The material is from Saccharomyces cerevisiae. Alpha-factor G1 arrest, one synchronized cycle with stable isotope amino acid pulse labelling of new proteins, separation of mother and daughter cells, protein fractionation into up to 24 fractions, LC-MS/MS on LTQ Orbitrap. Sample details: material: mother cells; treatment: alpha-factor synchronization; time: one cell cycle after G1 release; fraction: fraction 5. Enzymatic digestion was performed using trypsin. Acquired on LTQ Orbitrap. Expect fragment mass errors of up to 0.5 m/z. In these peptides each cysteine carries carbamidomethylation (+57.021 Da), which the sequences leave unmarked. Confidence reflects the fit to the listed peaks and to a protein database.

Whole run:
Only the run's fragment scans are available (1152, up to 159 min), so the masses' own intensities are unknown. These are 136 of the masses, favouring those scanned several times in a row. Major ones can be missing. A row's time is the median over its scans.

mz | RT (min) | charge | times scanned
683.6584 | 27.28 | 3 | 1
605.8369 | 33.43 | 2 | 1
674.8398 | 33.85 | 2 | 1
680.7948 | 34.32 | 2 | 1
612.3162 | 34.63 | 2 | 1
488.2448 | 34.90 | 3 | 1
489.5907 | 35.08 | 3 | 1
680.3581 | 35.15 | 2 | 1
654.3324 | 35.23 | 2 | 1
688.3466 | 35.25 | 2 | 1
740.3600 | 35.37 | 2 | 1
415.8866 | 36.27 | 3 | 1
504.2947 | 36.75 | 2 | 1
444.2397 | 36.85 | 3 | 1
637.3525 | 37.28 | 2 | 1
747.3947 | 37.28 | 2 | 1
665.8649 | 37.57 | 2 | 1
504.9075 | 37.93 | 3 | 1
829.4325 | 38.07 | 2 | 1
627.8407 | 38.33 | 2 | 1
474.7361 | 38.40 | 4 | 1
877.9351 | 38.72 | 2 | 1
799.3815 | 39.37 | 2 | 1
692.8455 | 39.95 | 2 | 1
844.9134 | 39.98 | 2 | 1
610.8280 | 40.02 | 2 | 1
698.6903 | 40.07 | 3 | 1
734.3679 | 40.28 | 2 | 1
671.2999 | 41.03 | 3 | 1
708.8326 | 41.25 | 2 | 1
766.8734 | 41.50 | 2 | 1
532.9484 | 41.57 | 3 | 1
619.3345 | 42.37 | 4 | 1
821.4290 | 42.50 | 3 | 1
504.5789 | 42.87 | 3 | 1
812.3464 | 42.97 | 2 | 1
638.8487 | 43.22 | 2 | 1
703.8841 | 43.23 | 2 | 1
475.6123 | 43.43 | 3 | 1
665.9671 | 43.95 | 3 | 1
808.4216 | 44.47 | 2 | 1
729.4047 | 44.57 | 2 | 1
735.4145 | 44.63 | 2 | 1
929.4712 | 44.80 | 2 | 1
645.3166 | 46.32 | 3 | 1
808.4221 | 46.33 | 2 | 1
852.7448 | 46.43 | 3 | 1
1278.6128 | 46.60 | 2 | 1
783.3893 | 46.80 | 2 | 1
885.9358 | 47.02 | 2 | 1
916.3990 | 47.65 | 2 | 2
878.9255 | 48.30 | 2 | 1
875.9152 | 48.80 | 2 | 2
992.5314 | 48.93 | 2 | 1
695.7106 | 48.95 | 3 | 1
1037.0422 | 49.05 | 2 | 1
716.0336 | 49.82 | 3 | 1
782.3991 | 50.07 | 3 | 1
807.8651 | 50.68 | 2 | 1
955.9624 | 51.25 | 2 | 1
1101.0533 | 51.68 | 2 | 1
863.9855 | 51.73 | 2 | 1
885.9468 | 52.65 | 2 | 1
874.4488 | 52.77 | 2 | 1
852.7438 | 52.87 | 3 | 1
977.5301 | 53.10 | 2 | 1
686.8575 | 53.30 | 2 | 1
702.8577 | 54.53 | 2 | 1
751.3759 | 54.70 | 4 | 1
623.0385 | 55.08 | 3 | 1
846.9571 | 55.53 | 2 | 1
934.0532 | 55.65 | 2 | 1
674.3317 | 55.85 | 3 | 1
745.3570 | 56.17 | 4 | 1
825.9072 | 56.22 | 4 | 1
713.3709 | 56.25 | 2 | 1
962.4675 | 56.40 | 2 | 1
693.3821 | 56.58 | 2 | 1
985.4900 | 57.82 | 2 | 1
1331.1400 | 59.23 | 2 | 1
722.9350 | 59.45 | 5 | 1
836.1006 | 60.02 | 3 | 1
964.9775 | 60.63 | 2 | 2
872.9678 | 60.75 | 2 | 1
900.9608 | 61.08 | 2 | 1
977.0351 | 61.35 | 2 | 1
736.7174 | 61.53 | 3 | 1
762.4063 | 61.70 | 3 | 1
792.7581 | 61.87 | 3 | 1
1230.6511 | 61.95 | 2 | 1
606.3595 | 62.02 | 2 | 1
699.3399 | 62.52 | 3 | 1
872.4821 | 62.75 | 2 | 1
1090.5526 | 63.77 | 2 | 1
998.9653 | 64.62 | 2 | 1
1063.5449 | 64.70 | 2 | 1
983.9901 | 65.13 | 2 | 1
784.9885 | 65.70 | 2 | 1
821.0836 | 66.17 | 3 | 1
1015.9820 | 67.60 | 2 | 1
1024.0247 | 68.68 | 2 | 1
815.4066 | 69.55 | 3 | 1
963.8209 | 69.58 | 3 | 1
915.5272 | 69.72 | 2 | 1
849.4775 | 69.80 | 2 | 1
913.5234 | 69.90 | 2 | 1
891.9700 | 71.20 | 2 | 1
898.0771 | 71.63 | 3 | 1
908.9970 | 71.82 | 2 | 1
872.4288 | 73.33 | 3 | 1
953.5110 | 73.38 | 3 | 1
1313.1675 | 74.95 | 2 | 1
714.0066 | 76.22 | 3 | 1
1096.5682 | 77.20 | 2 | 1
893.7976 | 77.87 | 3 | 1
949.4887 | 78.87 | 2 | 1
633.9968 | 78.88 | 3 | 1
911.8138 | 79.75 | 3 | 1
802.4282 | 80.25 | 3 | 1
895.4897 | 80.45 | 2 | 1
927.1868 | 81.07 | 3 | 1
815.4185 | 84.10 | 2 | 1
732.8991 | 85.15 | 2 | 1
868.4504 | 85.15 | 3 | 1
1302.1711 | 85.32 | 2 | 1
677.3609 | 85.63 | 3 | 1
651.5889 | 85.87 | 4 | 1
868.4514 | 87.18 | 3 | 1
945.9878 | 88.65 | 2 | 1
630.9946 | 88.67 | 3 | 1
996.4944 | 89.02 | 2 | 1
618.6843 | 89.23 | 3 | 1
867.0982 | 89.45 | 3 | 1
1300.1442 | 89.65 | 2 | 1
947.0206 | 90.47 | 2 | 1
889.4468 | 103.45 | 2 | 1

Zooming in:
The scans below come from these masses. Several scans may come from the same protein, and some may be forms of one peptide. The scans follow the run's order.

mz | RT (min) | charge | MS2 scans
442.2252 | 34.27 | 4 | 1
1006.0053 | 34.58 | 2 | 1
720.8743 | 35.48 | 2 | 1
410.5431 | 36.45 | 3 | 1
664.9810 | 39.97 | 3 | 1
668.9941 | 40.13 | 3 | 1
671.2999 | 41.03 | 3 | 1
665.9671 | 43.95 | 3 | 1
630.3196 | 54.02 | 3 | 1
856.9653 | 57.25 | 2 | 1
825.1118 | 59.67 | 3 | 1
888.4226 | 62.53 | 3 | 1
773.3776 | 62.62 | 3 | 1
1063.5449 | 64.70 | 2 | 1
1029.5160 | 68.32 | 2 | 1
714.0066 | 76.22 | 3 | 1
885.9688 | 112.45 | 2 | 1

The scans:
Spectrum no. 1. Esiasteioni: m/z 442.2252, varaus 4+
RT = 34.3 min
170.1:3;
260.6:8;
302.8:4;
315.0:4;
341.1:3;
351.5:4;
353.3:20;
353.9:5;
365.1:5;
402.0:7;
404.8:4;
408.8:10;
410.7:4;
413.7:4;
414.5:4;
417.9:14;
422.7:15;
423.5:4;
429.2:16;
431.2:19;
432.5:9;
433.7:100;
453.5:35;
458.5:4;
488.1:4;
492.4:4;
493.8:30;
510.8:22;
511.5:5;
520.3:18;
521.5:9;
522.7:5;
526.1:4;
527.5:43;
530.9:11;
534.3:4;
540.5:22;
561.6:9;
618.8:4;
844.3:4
Likeliest peptide: NTNSNLFNGWIEKTK - 0.90
Protein: Dipeptidyl aminopeptidase A (STE13, P33894)
Peak assignments: 422.7 (y7-NH3^2+ or y7-H2O^2+) | 431.2 (y7^2+) | 453.5 (b8^2+) | 561.6 (y9^2+)

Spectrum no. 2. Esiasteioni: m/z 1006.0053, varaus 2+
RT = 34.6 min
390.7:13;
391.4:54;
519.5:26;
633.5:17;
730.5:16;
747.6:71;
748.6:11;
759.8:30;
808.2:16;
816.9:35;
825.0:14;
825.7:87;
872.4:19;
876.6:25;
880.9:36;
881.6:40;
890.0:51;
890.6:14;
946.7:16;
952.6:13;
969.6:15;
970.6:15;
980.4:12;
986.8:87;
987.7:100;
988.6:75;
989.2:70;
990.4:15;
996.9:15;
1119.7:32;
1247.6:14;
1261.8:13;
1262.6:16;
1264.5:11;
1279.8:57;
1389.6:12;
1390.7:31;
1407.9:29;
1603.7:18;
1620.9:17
Likeliest peptide: VYKQFVEALDANDNGISK - 0.60; none of these - 0.40
Protein: MYG1 protein YER156C (YER156C, P40093), if the peptide is right
Peak assignments: 391.4 (b3) | 519.5 (b4) | 633.5 (y6) | 730.5 (y7-NH3) | 747.6 (y7) | 876.6 (b7-H2O) | 1620.9 (y15)

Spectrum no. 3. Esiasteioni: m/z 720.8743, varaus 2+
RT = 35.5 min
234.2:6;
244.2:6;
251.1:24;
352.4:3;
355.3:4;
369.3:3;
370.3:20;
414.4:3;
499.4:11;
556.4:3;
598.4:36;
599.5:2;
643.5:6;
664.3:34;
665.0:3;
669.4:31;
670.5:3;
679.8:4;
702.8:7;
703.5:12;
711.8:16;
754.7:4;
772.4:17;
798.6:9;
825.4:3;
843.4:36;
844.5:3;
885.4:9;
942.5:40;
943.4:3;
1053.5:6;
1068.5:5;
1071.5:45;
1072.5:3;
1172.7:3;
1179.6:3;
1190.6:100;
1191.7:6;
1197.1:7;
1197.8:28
Likeliest peptide: KKLELGAYSEM(+15.99)R - 0.65; KKLEGLAYSEM(+15.99)R - 0.10; none of these - 0.25
Protein: Probable phospholipid-transporting ATPase DNF3 (DNF3, Q12674), if the peptide is right
Peak assignments (best match): 352.4 (b3-H2O) | 370.3 (b3) | 499.4 (b4) | 669.4 (b6) | 670.5 (b6 13C) | 711.8 (prec-H2O^2+) | 772.4 (y6) | 885.4 (b8-H2O) | 942.5 (y8) | 943.4 (y8 13C) | 1053.5 (y9-H2O) | 1071.5 (y9) | 1072.5 (y9 13C)

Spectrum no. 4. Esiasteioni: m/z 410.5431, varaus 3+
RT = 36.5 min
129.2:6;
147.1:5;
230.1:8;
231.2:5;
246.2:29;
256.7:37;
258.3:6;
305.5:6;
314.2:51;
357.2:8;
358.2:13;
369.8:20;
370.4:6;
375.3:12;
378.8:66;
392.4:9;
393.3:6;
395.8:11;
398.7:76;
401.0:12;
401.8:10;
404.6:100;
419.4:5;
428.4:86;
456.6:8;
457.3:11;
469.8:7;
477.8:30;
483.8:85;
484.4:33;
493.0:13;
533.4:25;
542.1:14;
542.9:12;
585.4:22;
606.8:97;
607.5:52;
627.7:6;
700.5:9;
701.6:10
Likeliest peptide: QFVVEDHEVK - 0.99
Protein: Protein SEY1 (SEY1, Q99287)
Peak assignments: 129.2 (y1-H2O) | 147.1 (y1) | 246.2 (y2) | 256.7 (y4^2+) | 314.2 (y5^2+) | 357.2 (b3-H2O or y3-H2O) | 358.2 (b3-NH3 or y3-NH3) | 369.8 (y6-H2O^2+) | 375.3 (y3 or b3) | 378.8 (y6^2+) | 404.6 (prec-H2O^3+) | 428.4 (y7^2+ or b7^2+) | 457.3 (b4-NH3) | 477.8 (y8^2+) | 483.8 (b8-H2O^2+) | 493.0 (b8^2+) | 533.4 (b9-H2O^2+) | 542.1 (b9^2+ or y9-H2O^2+) | 585.4 (b5-H2O)

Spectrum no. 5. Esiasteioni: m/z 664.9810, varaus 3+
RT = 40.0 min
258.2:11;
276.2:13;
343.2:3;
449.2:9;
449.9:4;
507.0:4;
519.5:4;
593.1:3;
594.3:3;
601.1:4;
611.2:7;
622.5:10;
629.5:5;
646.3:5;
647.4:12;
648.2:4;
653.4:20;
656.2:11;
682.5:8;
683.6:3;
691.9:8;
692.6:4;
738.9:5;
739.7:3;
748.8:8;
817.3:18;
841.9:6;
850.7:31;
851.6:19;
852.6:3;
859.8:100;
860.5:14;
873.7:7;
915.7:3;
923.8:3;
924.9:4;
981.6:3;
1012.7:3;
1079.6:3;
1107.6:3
Likeliest peptide: CSIHLAGLEDSQYKDEK - 0.99
Protein: Protein arginine N-methyltransferase 1 (HMT1, P38074)
Peak assignments: 258.2 (y2-H2O) | 276.2 (y2) | 343.2 (b3-H2O) | 449.2 (y7^2+) | 507.0 (y8^2+) | 519.5 (y4) | 611.2 (b5) | 647.4 (b12-H2O^2+ or y11-H2O^2+) | 656.2 (y11^2+ or b12^2+) | 691.9 (y12^2+) | 748.8 (y13^2+) | 817.3 (y14^2+) | 850.7 (b15-H2O^2+) | 859.8 (b15^2+) | 873.7 (y15^2+) | 981.6 (b9) | 1012.7 (y8)

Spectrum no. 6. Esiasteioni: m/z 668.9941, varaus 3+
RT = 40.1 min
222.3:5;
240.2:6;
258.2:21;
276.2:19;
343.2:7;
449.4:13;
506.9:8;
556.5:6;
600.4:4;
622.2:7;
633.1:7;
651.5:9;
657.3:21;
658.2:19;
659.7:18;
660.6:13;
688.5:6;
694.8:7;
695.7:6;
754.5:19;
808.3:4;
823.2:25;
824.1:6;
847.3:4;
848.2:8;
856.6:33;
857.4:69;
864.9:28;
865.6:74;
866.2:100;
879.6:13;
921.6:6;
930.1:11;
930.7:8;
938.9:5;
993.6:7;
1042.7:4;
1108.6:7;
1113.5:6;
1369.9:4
Compared with scan 5, this peptide measures about 12.04 Da heavier. Moved by the same mass, divided by the ion's charge: scan 5's y13^2+ to 754.5, y14^2+ to 823.2, y15^2+ to 879.6.
Likeliest peptide: CSIHLAGLEDSQYK(+6.02)DEK(+6.02) - 0.60; none of these - 0.40
Protein: Protein arginine N-methyltransferase 1 (HMT1, P38074), if the peptide is right
Peak assignments: 343.2 (b3-H2O) | 754.5 (y13^2+) | 823.2 (y14^2+) | 879.6 (y15^2+)

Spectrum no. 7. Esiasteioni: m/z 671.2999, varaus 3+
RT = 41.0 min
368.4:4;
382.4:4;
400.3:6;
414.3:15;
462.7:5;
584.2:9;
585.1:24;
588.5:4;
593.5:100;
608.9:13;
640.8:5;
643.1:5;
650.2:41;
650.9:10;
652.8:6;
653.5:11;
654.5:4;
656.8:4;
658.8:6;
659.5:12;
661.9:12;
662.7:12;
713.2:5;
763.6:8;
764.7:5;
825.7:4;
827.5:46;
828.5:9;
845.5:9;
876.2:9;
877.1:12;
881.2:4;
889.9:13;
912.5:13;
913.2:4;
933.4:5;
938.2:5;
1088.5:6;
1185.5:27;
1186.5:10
Likeliest peptide: HGM(+15.99)KEEVPGWQEYYDK - 0.98
Protein: Elongation factor 2 (EFT1, P32324)
Peak assignments: 414.3 (b7^2+) | 462.7 (b8^2+) | 584.2 (b10^2+ or y9-H2O^2+) | 588.5 (y4) | 593.5 (y9^2+) | 643.1 (y10^2+) | 713.2 (b12^2+) | 827.5 (b7) | 828.5 (b7 13C) | 845.5 (y6) | 876.2 (b14^2+) | 933.4 (b15^2+) | 938.2 (y15^2+) | 1088.5 (y8) | 1185.5 (y9) | 1186.5 (y9 13C)

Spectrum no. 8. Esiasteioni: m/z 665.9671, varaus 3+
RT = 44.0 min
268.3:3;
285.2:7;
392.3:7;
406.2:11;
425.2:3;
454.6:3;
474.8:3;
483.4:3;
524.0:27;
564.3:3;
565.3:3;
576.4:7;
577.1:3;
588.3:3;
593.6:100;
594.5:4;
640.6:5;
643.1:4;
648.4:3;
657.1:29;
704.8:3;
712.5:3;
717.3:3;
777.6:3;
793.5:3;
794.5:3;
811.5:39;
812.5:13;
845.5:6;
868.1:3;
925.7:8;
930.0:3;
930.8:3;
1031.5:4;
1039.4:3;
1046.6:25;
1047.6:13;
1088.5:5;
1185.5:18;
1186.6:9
Relative to scan 7, this peptide measures about 16.00 Da lighter. Shared peaks include scan 7's y4, y6, y8, y9, y9^2+ and y10^2+. Shifted by that mass, divided by the ion's charge: scan 7's b7 to 811.5, b7^2+ to 406.2, b12^2+ to 704.8, b14^2+ to 868.1, b15^2+ to 925.7.
Likeliest peptide: HGMKEEVPGWQEYYDK - 0.99
Protein: Elongation factor 2 (EFT1, P32324)
Peak assignments: 406.2 (b7^2+) | 425.2 (y3) | 483.4 (b9^2+) | 565.3 (b5-H2O) | 576.4 (b10^2+) | 588.3 (y4) | 593.6 (y9^2+) | 643.1 (y10^2+) | 704.8 (b12^2+) | 712.5 (b6) | 717.3 (y5) | 777.6 (b13-H2O^2+) | 793.5 (b7-H2O) | 794.5 (b7-NH3) | 811.5 (b7) | 812.5 (b7 13C) | 845.5 (y6) | 868.1 (b14^2+) | 925.7 (b15^2+) | 930.0 (y15^2+) | 1031.5 (y7) | 1088.5 (y8) | 1185.5 (y9) | 1186.6 (y9 13C)

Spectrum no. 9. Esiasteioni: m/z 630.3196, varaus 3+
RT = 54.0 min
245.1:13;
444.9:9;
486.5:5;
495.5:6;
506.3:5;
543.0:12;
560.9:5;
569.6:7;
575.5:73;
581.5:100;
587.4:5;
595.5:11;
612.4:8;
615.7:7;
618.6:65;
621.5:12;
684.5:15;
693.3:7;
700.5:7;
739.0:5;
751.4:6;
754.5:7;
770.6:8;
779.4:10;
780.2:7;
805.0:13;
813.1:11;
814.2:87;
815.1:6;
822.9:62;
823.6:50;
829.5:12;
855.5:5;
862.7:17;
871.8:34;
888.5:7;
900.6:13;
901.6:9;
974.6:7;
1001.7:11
Likeliest peptide: no peptide assigned

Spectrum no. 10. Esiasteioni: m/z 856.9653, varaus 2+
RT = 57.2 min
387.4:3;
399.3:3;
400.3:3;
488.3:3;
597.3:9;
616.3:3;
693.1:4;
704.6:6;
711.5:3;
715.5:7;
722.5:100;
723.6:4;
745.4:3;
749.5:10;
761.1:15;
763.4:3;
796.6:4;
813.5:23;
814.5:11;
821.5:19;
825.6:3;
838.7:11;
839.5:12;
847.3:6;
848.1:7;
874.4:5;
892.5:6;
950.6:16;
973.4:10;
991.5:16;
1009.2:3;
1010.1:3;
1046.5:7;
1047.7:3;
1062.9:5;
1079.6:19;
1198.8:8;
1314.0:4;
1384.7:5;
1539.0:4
Likeliest peptide: SQIADLEEVPHTIVR(+6.02) - 0.70; none of these - 0.30
Protein: Nicotinamide/nicotinic acid mononucleotide adenylyltransferase 2 (NMA2, P53204), if the peptide is right
Peak assignments: 400.3 (b4) | 693.1 (y12^2+) | 711.5 (y6-NH3) | 749.5 (y13^2+) | 813.5 (y14^2+) | 848.1 (prec-H2O^2+) | 1198.8 (y10) | 1384.7 (y12)

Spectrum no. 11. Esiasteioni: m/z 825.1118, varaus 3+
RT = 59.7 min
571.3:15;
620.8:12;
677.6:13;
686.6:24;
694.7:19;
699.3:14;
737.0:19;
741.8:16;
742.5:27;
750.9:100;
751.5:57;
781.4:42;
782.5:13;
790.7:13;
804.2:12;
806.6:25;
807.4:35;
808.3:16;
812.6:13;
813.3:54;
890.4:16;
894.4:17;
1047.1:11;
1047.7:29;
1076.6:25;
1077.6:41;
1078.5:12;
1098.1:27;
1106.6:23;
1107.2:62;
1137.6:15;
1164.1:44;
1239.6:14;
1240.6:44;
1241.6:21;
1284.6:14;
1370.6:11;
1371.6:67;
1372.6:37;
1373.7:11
Likeliest peptide: QVEVPK(+6.02)YSSQNEAILSTVEALR(+6.02) - 0.55; none of these - 0.45
Protein: Serine/threonine-protein kinase BCK1/SLK1/SSP31 (BCK1, Q01389), if the peptide is right
Peak assignments: 781.4 (y7) | 782.5 (y7 13C) | 790.7 (b14^2+) | 812.6 (y15^2+) | 890.4 (b16^2+) | 894.4 (y8)

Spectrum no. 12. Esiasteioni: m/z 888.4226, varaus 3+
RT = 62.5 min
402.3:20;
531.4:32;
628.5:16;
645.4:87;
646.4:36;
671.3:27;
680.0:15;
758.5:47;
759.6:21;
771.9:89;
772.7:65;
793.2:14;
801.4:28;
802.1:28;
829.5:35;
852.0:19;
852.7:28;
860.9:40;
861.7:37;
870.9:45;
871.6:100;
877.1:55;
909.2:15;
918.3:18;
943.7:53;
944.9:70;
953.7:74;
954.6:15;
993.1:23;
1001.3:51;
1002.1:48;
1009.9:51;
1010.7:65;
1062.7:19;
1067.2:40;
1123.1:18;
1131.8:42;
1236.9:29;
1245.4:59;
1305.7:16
Likeliest peptide: not identified

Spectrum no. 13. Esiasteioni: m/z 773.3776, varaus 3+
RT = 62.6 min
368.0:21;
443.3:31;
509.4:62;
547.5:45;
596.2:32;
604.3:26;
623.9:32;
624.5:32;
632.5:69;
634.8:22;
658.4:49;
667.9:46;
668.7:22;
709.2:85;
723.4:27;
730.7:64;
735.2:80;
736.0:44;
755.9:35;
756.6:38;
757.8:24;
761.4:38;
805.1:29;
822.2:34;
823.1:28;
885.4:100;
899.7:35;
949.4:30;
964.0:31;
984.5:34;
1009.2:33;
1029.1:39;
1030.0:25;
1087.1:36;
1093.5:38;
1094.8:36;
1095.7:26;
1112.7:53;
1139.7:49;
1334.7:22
Likeliest peptide: DGRPVYFEELGAVNLHEMNK - 0.90
Protein: SEC14 cytosolic factor (SEC14, P24280)
Peak assignments: 443.3 (y7^2+) | 547.5 (b9^2+) | 604.3 (b10^2+ or y11-H2O^2+) | 632.5 (b11^2+) | 658.4 (y5) | 667.9 (b12^2+) | 735.2 (y19^3+) | 885.4 (y7) | 899.7 (b16^2+) | 964.0 (b17^2+) | 984.5 (y8) | 1093.5 (b9) | 1112.7 (y10) | 1334.7 (b12)

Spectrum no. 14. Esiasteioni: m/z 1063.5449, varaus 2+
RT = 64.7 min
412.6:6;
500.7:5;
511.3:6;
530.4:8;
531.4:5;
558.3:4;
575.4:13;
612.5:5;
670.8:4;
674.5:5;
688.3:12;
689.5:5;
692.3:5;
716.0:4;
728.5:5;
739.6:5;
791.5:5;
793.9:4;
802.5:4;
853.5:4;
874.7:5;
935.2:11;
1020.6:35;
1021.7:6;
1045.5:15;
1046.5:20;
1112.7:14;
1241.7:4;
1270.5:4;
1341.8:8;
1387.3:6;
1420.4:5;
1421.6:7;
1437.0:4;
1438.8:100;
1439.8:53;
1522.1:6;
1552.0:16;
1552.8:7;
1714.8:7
Likeliest peptide: GIQIYIPTQCVNQSELEK(+6.02) - 0.90
Protein: Hydroxymethylglutaryl-CoA synthase (ERG13, P54839)
Peak assignments: 412.6 (b4) | 558.3 (b5-NH3) | 575.4 (b5) | 688.3 (b6) | 739.6 (y6) | 853.5 (y7) | 1112.7 (y9) | 1341.8 (y11) | 1421.6 (y12-NH3) | 1438.8 (y12) | 1439.8 (y12 13C) | 1552.0 (y13)

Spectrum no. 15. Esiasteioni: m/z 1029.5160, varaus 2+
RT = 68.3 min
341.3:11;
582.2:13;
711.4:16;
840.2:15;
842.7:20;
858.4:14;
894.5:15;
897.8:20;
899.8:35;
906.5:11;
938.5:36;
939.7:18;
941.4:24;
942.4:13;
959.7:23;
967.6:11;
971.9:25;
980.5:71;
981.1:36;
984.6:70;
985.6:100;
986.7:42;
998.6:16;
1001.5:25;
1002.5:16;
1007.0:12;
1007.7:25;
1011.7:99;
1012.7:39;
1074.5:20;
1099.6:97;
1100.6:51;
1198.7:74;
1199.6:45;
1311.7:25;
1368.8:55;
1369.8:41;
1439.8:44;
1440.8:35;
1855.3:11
Likeliest peptide: FLTQEAGLVDSWEQLHGK - 0.99
Protein: Inositol phosphosphingolipids phospholipase C (ISC1, P40015)
Peak assignments: 341.3 (y3) | 582.2 (y5) | 711.4 (y6) | 840.2 (y15-H2O^2+) | 899.8 (y16^2+) | 959.7 (b9) | 967.6 (y8-NH3) | 984.6 (y8) | 1074.5 (b10) | 1099.6 (y9) | 1100.6 (y9 13C) | 1198.7 (y10) | 1199.6 (y10 13C) | 1311.7 (y11) | 1368.8 (y12) | 1369.8 (y12 13C) | 1439.8 (y13) | 1440.8 (y13 13C)

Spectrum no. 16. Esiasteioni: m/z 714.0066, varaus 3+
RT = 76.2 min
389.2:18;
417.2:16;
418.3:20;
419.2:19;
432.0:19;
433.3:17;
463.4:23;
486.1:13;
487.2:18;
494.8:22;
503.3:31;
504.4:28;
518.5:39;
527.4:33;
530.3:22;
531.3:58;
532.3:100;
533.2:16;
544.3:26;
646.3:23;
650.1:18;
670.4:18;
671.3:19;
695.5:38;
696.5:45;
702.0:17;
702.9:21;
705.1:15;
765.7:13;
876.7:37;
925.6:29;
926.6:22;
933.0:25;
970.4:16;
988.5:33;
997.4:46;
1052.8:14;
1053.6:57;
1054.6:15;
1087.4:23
Likeliest peptide: QNYYTGNFVQCLQEIEK(+6.02) - 0.90
Protein: Coatomer subunit epsilon (SEC28, P40509)
Peak assignments: 389.2 (b3-NH3) | 463.4 (y7^2+) | 494.8 (b8^2+) | 527.4 (y8^2+) | 544.3 (b9^2+) | 670.4 (b5) | 765.7 (y6) | 925.6 (y7) | 926.6 (y7 13C) | 970.4 (b8-H2O) | 988.5 (b8) | 1053.6 (y8) | 1054.6 (y8 13C) | 1087.4 (b9)

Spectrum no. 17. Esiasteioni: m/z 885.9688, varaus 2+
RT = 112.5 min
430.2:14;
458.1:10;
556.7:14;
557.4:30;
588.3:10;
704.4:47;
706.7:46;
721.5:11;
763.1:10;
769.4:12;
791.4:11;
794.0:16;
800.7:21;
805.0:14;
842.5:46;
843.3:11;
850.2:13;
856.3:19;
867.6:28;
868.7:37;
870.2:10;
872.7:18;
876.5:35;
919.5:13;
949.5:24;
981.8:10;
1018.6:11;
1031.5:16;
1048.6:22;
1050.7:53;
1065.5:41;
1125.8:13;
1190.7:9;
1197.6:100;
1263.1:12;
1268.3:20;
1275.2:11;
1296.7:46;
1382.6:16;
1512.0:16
Likeliest peptide: unassigned

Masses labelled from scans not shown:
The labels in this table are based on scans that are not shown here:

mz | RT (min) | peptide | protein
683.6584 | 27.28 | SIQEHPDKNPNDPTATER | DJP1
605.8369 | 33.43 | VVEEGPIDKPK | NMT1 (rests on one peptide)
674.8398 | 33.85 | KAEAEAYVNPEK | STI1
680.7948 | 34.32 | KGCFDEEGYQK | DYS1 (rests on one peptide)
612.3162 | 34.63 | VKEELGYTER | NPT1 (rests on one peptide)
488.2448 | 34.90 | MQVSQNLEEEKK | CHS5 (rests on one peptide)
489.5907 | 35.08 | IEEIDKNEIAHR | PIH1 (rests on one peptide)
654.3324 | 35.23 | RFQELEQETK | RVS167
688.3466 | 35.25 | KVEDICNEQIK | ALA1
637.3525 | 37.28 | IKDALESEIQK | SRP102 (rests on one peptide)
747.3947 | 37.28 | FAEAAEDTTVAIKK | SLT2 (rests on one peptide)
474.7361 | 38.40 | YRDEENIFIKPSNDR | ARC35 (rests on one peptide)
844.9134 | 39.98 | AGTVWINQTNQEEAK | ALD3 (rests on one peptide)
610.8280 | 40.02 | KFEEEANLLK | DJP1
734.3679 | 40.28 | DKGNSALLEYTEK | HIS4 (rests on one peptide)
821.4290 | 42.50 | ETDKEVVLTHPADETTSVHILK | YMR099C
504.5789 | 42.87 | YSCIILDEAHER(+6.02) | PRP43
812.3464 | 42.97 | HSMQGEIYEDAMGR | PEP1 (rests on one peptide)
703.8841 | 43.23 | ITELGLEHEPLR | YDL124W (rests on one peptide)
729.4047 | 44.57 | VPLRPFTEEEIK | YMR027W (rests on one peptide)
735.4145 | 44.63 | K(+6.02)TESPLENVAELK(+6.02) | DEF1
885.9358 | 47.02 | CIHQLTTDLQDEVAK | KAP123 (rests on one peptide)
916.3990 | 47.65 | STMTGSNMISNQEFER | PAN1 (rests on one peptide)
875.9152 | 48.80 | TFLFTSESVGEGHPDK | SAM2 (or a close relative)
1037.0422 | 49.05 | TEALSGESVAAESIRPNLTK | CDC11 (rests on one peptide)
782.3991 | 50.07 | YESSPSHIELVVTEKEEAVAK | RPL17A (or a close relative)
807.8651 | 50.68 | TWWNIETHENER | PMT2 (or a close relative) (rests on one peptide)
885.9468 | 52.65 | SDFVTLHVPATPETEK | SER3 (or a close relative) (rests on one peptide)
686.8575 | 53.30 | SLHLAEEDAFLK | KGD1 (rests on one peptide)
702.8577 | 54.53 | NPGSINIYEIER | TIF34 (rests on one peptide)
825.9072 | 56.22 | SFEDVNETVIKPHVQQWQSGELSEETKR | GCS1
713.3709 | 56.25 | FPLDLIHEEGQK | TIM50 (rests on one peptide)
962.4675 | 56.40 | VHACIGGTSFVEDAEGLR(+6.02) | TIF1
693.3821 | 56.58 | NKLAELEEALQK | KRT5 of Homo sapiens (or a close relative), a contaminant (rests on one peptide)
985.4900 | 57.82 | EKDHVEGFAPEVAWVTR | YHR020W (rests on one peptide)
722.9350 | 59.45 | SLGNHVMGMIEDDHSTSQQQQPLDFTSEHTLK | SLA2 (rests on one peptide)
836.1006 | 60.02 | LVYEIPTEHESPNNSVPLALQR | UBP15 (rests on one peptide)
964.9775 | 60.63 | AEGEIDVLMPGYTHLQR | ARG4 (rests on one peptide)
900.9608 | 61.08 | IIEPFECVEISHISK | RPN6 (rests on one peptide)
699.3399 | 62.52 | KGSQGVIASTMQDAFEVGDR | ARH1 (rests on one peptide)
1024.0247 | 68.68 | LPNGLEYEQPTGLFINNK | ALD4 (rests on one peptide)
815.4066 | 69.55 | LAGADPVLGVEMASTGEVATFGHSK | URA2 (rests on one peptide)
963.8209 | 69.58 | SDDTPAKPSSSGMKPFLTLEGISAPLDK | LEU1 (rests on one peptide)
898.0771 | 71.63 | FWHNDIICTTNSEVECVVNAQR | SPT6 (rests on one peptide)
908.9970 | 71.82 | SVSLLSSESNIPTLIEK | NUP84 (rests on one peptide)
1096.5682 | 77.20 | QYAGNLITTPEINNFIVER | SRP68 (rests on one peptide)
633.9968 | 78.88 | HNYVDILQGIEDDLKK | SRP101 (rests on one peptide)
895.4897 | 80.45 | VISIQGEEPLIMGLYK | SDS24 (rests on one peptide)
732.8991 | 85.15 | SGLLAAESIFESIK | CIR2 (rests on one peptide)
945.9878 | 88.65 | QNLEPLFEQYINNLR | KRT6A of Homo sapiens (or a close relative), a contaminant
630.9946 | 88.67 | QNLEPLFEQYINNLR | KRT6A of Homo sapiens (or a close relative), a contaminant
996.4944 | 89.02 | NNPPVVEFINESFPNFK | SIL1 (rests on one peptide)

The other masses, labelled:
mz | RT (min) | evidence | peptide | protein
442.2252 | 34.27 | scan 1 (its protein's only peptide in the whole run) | NTNSNLFNGWIEKTK | STE13 (rests on one peptide)
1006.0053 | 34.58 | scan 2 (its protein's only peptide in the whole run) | VYKQFVEALDANDNGISK (uncertain) | YER156C, if the peptide is right (rests on one peptide)
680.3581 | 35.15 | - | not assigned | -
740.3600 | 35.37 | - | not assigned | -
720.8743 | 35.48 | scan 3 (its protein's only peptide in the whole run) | KKLELGAYSEM(+15.99)R (uncertain) | DNF3, if the peptide is right (rests on one peptide)
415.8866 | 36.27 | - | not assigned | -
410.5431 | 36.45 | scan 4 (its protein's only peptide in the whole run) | QFVVEDHEVK | SEY1 (rests on one peptide)
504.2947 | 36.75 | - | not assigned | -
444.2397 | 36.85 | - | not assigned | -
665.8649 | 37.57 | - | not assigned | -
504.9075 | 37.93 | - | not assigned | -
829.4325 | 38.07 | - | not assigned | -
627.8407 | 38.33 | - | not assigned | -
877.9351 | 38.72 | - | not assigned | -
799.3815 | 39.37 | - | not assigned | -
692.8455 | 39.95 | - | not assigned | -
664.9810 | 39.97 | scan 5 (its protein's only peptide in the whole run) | CSIHLAGLEDSQYKDEK | HMT1 (rests on one peptide)
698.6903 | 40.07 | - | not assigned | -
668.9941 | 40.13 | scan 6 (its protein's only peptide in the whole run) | CSIHLAGLEDSQYK(+6.02)DEK(+6.02) (uncertain) | HMT1, if the peptide is right (rests on one peptide)
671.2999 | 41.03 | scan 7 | HGM(+15.99)KEEVPGWQEYYDK | EFT1
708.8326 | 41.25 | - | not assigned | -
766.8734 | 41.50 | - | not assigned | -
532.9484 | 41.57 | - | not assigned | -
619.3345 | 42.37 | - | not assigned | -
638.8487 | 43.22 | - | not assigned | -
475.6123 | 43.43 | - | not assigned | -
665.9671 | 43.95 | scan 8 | HGMKEEVPGWQEYYDK | EFT1
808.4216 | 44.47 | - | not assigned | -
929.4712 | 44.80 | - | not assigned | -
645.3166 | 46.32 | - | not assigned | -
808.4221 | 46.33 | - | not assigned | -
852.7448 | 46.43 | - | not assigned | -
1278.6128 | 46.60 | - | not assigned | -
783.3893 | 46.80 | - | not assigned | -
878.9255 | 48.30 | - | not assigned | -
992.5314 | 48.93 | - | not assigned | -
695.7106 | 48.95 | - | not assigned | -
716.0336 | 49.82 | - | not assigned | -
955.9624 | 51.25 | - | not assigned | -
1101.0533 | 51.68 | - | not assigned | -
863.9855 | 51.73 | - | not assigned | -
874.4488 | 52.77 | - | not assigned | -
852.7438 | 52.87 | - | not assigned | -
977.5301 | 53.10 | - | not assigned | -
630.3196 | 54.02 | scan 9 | not assigned | -
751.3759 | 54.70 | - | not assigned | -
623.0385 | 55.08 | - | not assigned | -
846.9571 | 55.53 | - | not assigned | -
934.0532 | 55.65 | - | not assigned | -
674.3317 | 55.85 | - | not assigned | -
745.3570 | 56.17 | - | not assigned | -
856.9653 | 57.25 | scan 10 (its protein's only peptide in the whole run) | SQIADLEEVPHTIVR(+6.02) (uncertain) | NMA2, if the peptide is right (rests on one peptide)
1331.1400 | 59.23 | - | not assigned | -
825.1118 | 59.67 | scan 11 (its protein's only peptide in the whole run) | QVEVPK(+6.02)YSSQNEAILSTVEALR(+6.02) (uncertain) | BCK1, if the peptide is right (rests on one peptide)
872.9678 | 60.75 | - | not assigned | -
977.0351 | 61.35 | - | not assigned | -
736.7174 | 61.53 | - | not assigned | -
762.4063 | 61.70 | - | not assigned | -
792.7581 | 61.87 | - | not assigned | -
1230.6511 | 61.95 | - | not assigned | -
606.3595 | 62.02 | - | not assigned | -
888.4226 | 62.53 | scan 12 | not assigned | -
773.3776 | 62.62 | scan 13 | DGRPVYFEELGAVNLHEMNK | SEC14
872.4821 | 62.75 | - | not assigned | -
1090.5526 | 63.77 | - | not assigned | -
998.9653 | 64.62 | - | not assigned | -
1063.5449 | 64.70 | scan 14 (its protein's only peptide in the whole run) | GIQIYIPTQCVNQSELEK(+6.02) | ERG13 (rests on one peptide)
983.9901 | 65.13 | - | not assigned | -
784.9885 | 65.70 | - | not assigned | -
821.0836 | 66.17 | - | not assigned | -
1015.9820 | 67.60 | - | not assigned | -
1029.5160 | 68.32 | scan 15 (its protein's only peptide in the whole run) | FLTQEAGLVDSWEQLHGK | ISC1 (rests on one peptide)
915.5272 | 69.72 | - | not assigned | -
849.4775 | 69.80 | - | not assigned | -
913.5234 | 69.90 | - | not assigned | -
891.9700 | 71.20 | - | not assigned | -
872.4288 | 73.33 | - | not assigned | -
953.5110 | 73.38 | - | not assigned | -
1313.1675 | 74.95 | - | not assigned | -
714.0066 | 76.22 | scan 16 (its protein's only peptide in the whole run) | QNYYTGNFVQCLQEIEK(+6.02) | SEC28 (rests on one peptide)
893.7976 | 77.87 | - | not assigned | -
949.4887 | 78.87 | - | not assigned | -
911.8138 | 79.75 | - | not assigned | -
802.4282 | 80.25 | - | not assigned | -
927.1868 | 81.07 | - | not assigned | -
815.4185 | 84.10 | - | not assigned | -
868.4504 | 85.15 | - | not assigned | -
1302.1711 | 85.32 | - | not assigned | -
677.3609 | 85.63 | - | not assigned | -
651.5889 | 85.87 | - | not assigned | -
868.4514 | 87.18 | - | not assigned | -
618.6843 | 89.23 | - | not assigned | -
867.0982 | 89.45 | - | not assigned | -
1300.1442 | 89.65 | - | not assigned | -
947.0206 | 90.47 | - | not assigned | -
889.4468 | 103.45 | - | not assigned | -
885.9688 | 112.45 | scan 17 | not assigned | -